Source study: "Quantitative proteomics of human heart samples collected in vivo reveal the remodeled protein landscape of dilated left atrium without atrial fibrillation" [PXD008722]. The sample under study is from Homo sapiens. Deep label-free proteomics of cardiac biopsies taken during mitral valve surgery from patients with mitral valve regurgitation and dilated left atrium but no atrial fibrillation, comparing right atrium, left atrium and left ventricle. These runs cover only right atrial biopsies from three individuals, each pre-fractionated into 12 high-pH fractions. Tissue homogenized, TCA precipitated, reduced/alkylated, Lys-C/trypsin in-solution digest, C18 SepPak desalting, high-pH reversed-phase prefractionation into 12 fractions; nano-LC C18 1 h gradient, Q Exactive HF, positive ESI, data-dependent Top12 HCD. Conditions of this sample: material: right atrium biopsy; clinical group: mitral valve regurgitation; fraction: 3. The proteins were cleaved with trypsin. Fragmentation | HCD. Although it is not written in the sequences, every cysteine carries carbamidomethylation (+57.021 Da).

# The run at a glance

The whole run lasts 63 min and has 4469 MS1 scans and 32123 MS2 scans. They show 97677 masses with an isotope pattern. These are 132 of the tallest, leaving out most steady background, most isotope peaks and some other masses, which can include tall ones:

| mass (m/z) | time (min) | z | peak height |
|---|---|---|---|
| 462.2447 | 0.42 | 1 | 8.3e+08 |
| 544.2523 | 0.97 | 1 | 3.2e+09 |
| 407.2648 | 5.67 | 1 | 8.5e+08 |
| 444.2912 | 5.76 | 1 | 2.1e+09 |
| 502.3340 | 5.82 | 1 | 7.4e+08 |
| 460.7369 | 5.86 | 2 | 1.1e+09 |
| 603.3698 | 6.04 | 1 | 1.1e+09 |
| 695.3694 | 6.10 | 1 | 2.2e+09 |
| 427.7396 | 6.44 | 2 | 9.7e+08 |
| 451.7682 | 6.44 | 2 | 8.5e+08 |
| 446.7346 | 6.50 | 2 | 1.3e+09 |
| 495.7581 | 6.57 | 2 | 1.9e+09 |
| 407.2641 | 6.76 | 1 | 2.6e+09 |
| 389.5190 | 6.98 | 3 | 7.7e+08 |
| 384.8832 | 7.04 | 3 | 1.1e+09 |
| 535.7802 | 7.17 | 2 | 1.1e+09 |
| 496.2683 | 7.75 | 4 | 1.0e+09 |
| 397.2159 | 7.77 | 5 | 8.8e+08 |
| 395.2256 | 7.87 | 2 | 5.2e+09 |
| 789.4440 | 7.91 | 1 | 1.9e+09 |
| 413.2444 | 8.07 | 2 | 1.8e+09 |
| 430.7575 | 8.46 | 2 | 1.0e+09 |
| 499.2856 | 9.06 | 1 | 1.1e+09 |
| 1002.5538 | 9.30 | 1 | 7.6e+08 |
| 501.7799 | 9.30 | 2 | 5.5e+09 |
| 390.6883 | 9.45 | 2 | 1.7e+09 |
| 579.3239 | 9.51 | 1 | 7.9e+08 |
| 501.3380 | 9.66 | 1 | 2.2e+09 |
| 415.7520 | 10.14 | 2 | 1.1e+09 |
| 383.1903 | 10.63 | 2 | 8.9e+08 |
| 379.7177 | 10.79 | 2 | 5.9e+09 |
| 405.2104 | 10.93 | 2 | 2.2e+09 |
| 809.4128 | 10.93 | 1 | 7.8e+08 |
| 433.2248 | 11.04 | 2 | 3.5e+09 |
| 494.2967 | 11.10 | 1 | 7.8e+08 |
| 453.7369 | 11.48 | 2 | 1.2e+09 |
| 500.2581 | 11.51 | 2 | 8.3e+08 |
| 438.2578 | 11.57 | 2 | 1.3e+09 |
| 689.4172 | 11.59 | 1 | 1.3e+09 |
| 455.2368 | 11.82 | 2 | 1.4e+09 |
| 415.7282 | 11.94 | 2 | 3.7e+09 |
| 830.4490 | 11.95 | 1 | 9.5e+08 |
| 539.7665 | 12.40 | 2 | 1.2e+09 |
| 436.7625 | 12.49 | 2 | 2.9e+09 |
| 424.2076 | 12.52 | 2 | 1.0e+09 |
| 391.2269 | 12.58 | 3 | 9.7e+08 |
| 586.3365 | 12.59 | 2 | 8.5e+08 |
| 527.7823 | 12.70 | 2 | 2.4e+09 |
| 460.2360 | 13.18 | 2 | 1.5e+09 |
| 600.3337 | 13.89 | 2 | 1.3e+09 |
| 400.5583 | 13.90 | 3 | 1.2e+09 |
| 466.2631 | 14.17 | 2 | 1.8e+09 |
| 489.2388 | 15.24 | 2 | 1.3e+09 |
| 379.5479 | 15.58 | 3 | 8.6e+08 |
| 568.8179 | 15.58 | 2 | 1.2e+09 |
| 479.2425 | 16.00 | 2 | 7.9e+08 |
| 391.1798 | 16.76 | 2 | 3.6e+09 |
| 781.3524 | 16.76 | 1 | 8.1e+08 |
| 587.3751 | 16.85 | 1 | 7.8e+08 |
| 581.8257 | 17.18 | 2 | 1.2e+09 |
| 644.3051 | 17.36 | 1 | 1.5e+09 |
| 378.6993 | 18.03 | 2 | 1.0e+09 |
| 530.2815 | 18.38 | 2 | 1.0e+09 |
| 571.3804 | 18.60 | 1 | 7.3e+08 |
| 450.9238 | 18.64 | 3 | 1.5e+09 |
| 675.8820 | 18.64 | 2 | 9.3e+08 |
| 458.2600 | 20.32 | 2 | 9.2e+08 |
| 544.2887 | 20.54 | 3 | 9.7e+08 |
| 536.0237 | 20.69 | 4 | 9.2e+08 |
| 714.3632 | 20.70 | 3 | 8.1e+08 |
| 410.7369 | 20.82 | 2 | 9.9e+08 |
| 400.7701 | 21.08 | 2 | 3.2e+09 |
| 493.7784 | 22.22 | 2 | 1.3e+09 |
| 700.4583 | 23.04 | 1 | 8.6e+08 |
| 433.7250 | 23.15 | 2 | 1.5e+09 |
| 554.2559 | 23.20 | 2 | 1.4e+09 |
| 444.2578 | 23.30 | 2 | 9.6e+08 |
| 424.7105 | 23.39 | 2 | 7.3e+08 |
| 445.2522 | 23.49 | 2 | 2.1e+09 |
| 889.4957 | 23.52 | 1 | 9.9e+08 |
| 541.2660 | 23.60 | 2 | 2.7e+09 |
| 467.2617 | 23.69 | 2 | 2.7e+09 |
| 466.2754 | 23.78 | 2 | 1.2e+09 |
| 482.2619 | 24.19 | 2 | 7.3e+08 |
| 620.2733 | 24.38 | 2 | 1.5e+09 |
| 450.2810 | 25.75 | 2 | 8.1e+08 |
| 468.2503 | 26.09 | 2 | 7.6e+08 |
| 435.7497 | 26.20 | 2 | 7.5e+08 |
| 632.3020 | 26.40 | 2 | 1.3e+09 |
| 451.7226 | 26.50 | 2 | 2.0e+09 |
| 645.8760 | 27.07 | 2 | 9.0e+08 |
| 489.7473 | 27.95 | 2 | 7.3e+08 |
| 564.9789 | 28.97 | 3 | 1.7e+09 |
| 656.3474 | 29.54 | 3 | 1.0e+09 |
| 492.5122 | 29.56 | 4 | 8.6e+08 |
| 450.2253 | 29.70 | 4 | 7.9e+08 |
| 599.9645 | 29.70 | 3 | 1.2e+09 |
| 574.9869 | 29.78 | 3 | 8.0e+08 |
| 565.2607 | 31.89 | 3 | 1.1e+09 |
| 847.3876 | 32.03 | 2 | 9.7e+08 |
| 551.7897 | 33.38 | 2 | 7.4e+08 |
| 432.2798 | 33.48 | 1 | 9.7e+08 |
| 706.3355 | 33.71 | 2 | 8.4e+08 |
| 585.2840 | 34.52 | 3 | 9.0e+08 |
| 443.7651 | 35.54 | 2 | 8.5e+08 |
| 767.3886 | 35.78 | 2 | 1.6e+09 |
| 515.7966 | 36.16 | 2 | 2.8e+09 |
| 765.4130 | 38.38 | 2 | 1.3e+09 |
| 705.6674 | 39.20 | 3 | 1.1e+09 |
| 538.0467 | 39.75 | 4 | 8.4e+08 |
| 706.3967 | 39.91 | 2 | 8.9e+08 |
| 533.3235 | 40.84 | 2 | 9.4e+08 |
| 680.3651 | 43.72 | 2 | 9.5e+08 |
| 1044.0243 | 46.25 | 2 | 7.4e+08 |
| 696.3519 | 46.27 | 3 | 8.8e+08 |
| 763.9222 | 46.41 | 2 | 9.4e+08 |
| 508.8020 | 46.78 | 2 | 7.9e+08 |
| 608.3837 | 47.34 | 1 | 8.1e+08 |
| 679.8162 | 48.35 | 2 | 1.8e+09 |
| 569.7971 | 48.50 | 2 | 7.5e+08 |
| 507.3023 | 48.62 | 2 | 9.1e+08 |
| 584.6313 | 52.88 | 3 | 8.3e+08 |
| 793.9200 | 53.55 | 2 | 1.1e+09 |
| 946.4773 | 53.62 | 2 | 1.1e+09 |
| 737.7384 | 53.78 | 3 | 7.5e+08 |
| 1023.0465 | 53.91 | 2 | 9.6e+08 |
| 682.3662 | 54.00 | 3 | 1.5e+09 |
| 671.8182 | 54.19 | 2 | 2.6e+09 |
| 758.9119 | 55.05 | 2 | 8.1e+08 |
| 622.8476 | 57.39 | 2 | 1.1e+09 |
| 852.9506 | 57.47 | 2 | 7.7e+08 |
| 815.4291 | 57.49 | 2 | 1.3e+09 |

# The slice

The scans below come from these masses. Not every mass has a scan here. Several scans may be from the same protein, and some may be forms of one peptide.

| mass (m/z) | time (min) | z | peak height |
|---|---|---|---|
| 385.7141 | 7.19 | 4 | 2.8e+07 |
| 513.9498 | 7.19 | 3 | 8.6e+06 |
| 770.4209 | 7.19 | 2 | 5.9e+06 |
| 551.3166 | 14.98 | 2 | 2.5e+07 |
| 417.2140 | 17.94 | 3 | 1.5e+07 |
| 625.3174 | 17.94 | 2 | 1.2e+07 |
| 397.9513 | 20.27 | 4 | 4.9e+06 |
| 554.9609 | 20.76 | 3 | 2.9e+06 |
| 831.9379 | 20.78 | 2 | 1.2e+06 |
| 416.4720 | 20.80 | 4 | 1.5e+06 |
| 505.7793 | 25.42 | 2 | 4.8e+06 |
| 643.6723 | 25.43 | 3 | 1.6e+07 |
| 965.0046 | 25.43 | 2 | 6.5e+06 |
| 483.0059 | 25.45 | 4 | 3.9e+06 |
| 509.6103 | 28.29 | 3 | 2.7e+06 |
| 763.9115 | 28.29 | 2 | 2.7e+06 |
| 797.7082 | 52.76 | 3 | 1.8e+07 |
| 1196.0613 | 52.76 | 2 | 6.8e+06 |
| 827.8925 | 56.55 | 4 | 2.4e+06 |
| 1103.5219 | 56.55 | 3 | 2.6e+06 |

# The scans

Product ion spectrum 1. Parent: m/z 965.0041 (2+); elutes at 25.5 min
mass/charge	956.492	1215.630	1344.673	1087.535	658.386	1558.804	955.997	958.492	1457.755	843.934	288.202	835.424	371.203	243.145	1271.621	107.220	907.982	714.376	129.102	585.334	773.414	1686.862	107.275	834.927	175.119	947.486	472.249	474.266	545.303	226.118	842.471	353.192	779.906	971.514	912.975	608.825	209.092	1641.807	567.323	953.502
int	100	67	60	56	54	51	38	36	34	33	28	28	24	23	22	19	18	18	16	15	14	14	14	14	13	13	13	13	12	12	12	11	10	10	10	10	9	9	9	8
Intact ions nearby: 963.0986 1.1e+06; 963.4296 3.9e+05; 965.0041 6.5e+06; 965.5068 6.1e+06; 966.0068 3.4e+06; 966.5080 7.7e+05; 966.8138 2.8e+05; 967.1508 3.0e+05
Interpreted peaks:
175.119 → y1
226.118 → b2-NH3
243.145 → b2
288.202 → y2
353.192 → b3-H2O
371.203 → b3
472.249 → b4
474.266 → y4
545.303 → y5
567.323 → b5-H2O
585.334 → b5
658.386 → y6
714.376 → b6
773.414 → y7
779.906 → y14²⁺
834.927 → y15-H2O²⁺
835.424 → y15-NH3²⁺
842.471 → b7
843.934 → y15²⁺
907.982 → y16²⁺
953.502 → b8-H2O
955.997 → precursor-H2O²⁺
956.492 → precursor-NH3²⁺
958.492 → y9
971.514 → b8
1087.535 → y10
1215.630 → y11
1271.621 → b11
1344.673 → y12
1457.755 → y13
1558.804 → y14
1641.807 → b15
1686.862 → y15
Best hit: NKQTLEKENADLAGELR
Confidence: secure, 99%

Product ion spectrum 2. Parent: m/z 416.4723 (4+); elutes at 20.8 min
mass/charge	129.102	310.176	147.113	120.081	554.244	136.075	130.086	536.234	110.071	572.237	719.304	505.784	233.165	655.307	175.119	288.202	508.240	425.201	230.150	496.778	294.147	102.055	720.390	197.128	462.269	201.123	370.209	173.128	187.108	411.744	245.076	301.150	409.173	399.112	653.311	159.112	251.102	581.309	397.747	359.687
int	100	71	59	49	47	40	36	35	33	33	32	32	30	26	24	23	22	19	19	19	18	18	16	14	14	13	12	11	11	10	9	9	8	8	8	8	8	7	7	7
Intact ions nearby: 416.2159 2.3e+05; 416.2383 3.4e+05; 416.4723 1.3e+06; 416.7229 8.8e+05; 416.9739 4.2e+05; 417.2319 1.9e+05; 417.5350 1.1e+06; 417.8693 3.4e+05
Interpreted peaks:
102.055 → Imm-E
110.071 → Imm-H
129.102 → y1-H2O
130.086 → y1-NH3
136.075 → Imm-Y
147.113 → y1
159.112 → int(SV-CO)
173.128 → int(VT-CO)
187.108 → int(SV)
201.123 → int(VT)
230.150 → b2
245.076 → int(ED)
310.176 → y2
411.744 → b7²⁺
425.201 → y3
462.269 → b8²⁺
496.778 → b9-H2O²⁺
505.784 → b9²⁺
536.234 → y4-H2O
554.244 → y4
653.311 → y5
Best hit: TKHKLDVTSVEDYK
Confidence: secure, 99%

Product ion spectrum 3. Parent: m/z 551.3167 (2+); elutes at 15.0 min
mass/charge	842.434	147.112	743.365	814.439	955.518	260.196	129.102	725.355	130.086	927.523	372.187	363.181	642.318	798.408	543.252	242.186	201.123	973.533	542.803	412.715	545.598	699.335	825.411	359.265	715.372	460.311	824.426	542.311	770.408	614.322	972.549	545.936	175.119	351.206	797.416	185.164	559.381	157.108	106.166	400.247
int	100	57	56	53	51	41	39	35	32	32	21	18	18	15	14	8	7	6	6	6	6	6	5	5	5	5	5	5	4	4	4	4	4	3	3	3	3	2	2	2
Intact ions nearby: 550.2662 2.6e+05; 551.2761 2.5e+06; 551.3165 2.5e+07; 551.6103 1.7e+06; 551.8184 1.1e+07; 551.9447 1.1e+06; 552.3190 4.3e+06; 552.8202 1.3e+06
Interpreted peaks:
129.102 → y1-H2O
130.086 → y1-NH3
147.112 → y1
201.123 → int(VT)
242.186 → y2-H2O
260.196 → y2
359.265 → y3
363.181 → b6-H2O²⁺
372.187 → b6²⁺
412.715 → b7-H2O²⁺
460.311 → y4
542.311 → precursor-H2O²⁺
542.803 → precursor-NH3²⁺
543.252 → b4
559.381 → y5
614.322 → a5
642.318 → b5
715.372 → a6
725.355 → b6-H2O
743.365 → b6
814.439 → a7
824.426 → b7-H2O
825.411 → b7-NH3
842.434 → b7
927.523 → a8
955.518 → b8
Best hit: REQEVTVLK
Confidence: secure, 99%

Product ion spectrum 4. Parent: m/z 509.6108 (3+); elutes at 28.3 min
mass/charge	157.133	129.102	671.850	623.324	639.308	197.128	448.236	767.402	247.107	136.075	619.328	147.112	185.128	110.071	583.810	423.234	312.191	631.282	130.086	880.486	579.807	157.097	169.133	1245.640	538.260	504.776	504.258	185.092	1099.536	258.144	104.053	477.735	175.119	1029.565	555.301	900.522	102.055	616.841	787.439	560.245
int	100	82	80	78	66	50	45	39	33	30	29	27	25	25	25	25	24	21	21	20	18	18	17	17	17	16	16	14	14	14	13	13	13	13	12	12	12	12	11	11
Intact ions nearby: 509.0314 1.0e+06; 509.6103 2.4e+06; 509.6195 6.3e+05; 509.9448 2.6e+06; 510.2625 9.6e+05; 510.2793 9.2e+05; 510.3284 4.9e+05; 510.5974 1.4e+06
Interpreted peaks:
102.055 → Imm-E
129.102 → y1-H2O
130.086 → y1-NH3
147.112 → y1
157.133 → a2
185.128 → b2
258.144 → y2-H2O
448.236 → y11³⁺
579.807 → y9²⁺
623.324 → y10²⁺
671.850 → y11²⁺
787.439 → y6
900.522 → y7
1029.565 → y8
1245.640 → y10
Best hit: ALPSEELNRQLEK
Confidence: secure, 99%

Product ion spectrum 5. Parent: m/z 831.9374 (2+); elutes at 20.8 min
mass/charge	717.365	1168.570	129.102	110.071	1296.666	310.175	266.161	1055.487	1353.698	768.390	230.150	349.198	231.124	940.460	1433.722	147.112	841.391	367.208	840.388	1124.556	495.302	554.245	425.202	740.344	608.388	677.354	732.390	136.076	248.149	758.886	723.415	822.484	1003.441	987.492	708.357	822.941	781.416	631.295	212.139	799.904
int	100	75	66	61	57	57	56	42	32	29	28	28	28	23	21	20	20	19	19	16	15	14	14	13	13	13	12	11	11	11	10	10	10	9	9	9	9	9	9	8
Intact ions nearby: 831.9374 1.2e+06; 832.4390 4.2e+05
The same neutral mass as scan 2, at another charge and at about the same time. Shared peaks include scan 2's b2, y1, y2, y3 and y4.
Interpreted peaks:
110.071 → Imm-H
129.102 → y1-H2O
136.076 → Imm-Y
147.112 → y1
212.139 → b2-H2O
230.150 → b2
266.161 → int(KH)
310.175 → y2
349.198 → b3-H2O
367.208 → b3
425.202 → y3
495.302 → b4
554.245 → y4
608.388 → b5
677.354 → b12²⁺
708.357 → y12-H2O²⁺
717.365 → y12²⁺
723.415 → b6
740.344 → y6
758.886 → b13²⁺
781.416 → y13²⁺
822.484 → b7
841.391 → y7
940.460 → y8
1055.487 → y9
1168.570 → y10
1296.666 → y11
1353.698 → b12
1433.722 → y12
Best hit: TKHKLDVTSVEDYK
Confidence: secure, 99%

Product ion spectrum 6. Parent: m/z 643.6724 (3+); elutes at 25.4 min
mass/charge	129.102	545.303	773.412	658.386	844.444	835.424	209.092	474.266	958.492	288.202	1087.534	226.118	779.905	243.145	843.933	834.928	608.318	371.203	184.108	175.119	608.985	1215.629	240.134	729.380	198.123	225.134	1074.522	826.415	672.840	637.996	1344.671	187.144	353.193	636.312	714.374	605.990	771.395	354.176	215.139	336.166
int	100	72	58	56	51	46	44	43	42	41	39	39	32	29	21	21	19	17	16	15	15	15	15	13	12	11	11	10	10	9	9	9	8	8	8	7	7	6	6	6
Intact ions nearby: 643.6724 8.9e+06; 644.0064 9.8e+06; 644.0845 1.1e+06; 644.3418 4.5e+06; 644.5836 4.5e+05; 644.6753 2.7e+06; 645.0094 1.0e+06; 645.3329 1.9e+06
Same neutral mass as scan 1, at another charge and at about the same time. The peaks in common include scan 1's y6, y7, y9, y10, y11, y12, y14²⁺ and y15²⁺.
Interpreted peaks:
175.119 → y1
187.144 → int(TL-CO)
215.139 → int(TL)
225.134 → b2-H2O
226.118 → b2-NH3
243.145 → b2
288.202 → y2
353.193 → b3-H2O
354.176 → b3-NH3
371.203 → b3
474.266 → y4
545.303 → y5
608.318 → y11²⁺
636.312 → b11²⁺
637.996 → precursor-NH3³⁺
658.386 → y6
672.840 → y12²⁺
714.374 → b6
729.380 → y13²⁺
771.395 → y14-NH3²⁺
773.412 → y7
779.905 → y14²⁺
834.928 → y15-H2O²⁺
835.424 → y15-NH3²⁺
843.933 → y15²⁺
844.444 → y8
958.492 → y9
1087.534 → y10
1215.629 → y11
1344.671 → y12
Best hit: NKQTLEKENADLAGELR
Confidence: secure, 99%

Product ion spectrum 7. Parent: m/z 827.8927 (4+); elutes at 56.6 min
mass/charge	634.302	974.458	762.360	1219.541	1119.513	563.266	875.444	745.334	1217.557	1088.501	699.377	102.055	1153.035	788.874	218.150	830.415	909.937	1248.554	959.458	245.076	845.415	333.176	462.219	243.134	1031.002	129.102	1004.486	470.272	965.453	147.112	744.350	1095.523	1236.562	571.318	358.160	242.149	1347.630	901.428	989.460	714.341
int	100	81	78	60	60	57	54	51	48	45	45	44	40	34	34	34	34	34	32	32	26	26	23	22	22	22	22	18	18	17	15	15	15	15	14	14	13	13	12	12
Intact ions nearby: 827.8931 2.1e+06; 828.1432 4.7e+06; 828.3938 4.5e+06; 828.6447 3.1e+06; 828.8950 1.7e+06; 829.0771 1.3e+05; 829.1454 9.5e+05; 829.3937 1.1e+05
Interpreted peaks:
102.055 → Imm-E
129.102 → y1-H2O
147.112 → y1
218.150 → y2
242.149 → int(QL)
243.134 → int(LE)
245.076 → int(ED)
333.176 → y3
358.160 → int(LED)
462.219 → y4
470.272 → b4
563.266 → y5
571.318 → b5
634.302 → y6
699.377 → b6
744.350 → y7-H2O
745.334 → y7-NH3
762.360 → y7
788.874 → b13²⁺
830.415 → b7
845.415 → b14²⁺
875.444 → y8
901.428 → b15-NH3²⁺
909.937 → b15²⁺
959.458 → b8
965.453 → b16-H2O²⁺
974.458 → b16²⁺
1004.486 → y9
1031.002 → b17²⁺
1088.501 → b9
1095.523 → b18²⁺
1119.513 → y10
1153.035 → b19²⁺
1217.557 → b20²⁺
1219.541 → b10
1248.554 → y11
1347.630 → b11
Best hit: RALETQMEEMKTQLEELEDELQATEDAK
Confidence: secure, 99%

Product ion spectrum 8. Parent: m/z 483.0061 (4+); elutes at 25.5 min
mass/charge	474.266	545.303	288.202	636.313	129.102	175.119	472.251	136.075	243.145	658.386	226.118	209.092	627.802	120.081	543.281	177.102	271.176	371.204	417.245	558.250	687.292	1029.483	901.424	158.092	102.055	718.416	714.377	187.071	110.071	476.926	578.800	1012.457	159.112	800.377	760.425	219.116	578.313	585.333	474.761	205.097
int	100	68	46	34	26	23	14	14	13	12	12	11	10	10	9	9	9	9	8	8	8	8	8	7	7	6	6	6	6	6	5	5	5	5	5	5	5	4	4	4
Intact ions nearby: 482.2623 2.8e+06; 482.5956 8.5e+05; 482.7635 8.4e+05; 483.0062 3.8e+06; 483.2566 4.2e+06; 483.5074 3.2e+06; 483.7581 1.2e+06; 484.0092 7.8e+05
Same neutral mass as scan 6, in a different charge state and at about the same time. The peaks in common include that scan's b3, b6, b11²⁺, y1, y2, y4, y5 and y6.
Interpreted peaks:
102.055 → Imm-E
158.092 → y1-NH3
175.119 → y1
177.102 → b3-H2O²⁺
187.071 → int(AD)
226.118 → b2-NH3
243.145 → b2
271.176 → y2-NH3
288.202 → y2
371.204 → b3
417.245 → y3
472.251 → b4
474.266 → y4
543.281 → b9²⁺
545.303 → y5
578.800 → b10²⁺
585.333 → b5
627.802 → b11-NH3²⁺
636.313 → b11²⁺
658.386 → y6
714.377 → b6
Best hit: NKQTLEKENADLAGELR
Confidence: secure, 98%

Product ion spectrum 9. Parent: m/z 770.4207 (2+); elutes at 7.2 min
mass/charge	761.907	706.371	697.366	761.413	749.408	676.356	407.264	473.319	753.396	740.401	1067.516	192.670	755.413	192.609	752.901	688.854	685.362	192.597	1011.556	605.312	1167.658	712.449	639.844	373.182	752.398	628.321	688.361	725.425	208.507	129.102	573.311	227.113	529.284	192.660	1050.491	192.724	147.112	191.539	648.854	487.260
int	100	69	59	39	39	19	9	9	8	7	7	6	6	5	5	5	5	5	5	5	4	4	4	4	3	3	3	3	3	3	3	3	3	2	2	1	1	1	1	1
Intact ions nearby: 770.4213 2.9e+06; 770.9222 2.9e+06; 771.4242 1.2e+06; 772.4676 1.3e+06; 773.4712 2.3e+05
Interpreted peaks:
129.102 → y1-H2O
147.112 → y1
227.113 → b2-NH3
373.182 → b3
473.319 → y4
529.284 → b4
639.844 → y11-H2O²⁺
648.854 → y11²⁺
688.361 → b12-H2O²⁺
688.854 → b12-NH3²⁺
697.366 → b12²⁺
761.413 → precursor-H2O²⁺
761.907 → precursor-NH3²⁺
1011.556 → y9
1050.491 → b9-NH3
1067.516 → b9
1167.658 → y10
Best hit: SRERPSQPEGLRK
Confidence: probable, 90%

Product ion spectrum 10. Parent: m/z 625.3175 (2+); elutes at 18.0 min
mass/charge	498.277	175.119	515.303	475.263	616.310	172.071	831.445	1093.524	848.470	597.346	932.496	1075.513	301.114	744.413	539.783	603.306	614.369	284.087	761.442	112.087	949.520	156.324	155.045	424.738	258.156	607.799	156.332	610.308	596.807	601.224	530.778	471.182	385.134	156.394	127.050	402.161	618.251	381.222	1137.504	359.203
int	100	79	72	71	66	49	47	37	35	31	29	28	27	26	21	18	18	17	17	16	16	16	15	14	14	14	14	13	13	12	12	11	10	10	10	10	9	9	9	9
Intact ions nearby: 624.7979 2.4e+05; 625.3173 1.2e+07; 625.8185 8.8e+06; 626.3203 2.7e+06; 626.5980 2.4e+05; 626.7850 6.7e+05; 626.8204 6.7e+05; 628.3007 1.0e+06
Interpreted peaks:
112.087 → Imm-R-NH3
155.045 → b2-NH3
172.071 → b2
175.119 → y1
284.087 → b3-NH3
301.114 → b3
381.222 → y6²⁺
385.134 → b4-NH3
402.161 → b4
424.738 → y7²⁺
471.182 → b5-H2O
475.263 → y8²⁺
498.277 → y4-NH3
515.303 → y4
530.778 → y9-H2O²⁺
539.783 → y9²⁺
596.807 → y10²⁺
597.346 → y5-NH3
614.369 → y5
616.310 → precursor-H2O²⁺
618.251 → b6-H2O
744.413 → y6-NH3
761.442 → y6
831.445 → y7-NH3
848.470 → y7
932.496 → y8-NH3
949.520 → y8
1075.513 → b10
Best hit: GNETSFVPSRR
Confidence: secure, 99%

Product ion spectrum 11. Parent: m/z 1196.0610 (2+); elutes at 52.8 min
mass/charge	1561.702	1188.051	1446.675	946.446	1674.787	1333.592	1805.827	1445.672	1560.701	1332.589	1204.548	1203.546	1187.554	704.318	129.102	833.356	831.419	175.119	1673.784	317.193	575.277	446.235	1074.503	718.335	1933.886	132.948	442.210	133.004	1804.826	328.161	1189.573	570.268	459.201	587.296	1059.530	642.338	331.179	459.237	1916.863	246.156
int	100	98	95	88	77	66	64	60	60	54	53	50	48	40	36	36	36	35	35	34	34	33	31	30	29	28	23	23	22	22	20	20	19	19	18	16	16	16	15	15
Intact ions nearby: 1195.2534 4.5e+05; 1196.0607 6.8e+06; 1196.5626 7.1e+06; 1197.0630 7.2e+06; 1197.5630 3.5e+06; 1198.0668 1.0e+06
Interpreted peaks:
175.119 → y1
246.156 → y2
317.193 → y3
328.161 → int(AQQ)
331.179 → b3
442.210 → b4-NH3
446.235 → y4
459.201 → int(MAQQ)
459.237 → b4
570.268 → b5-NH3
575.277 → y5
587.296 → b5
704.318 → y6
718.335 → b6
831.419 → b7
833.356 → y7
946.446 → b8
1059.530 → b9
1074.503 → y9
1187.554 → precursor-NH3²⁺
1188.051 → precursor-NH3²⁺ iso1
1203.546 → y10
1204.548 → y10 iso1
1332.589 → y11
1333.592 → y11 iso1
1445.672 → b12
1446.675 → b12 iso1
1560.701 → y13
1561.702 → y13 iso1
1673.784 → y14
1804.826 → y15
Best hit: KMAQQMLDLEEQLEEEEAAR
Confidence: secure, 99%

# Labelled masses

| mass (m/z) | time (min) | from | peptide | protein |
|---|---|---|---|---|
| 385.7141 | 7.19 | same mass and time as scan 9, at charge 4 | SRERPSQPEGLRK | EIF4G1 |
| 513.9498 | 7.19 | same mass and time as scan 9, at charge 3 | SRERPSQPEGLRK | EIF4G1 |
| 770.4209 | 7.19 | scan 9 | SRERPSQPEGLRK | EIF4G1 |
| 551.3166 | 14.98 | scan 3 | REQEVTVLK | MYH11 |
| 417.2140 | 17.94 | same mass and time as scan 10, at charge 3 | GNETSFVPSRR | MYH11 |
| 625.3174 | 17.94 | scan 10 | GNETSFVPSRR | MYH11 |
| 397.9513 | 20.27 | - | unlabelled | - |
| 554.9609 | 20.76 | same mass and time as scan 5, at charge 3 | TKHKLDVTSVEDYK | CCT5 |
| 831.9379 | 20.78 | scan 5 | TKHKLDVTSVEDYK | CCT5 |
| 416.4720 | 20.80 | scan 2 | TKHKLDVTSVEDYK | CCT5 |
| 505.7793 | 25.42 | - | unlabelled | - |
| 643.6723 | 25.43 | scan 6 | NKQTLEKENADLAGELR | MYH11 |
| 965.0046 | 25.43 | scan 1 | NKQTLEKENADLAGELR | MYH11 |
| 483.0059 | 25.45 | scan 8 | NKQTLEKENADLAGELR | MYH11 |
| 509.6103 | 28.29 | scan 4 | ALPSEELNRQLEK | EIF4G1 |
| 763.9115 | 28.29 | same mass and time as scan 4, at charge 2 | ALPSEELNRQLEK | EIF4G1 |
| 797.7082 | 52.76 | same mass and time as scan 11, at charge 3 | KMAQQMLDLEEQLEEEEAAR | MYH11 |
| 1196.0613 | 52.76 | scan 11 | KMAQQMLDLEEQLEEEEAAR | MYH11 |
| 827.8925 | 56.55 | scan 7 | RALETQMEEMKTQLEELEDELQATEDAK | MYH11 |
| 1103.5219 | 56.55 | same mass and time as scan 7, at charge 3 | RALETQMEEMKTQLEELEDELQATEDAK | MYH11 |

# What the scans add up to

- Scans 1, 3, 6, 7, 8, 10 and 11: 5 peptides of Myosin-11 (MYH11, P35749). These scans cover residues 947-966, 1172-1180, 1225-1241, 1535-1562 and 1931-1941 of its 1972 residues.
- Scans 4 and 9: 2 peptides of Eukaryotic translation initiation factor 4 gamma 1 (EIF4G1, Q04637). These scans cover residues 1194-1206 and 1437-1449 of its 1599 residues.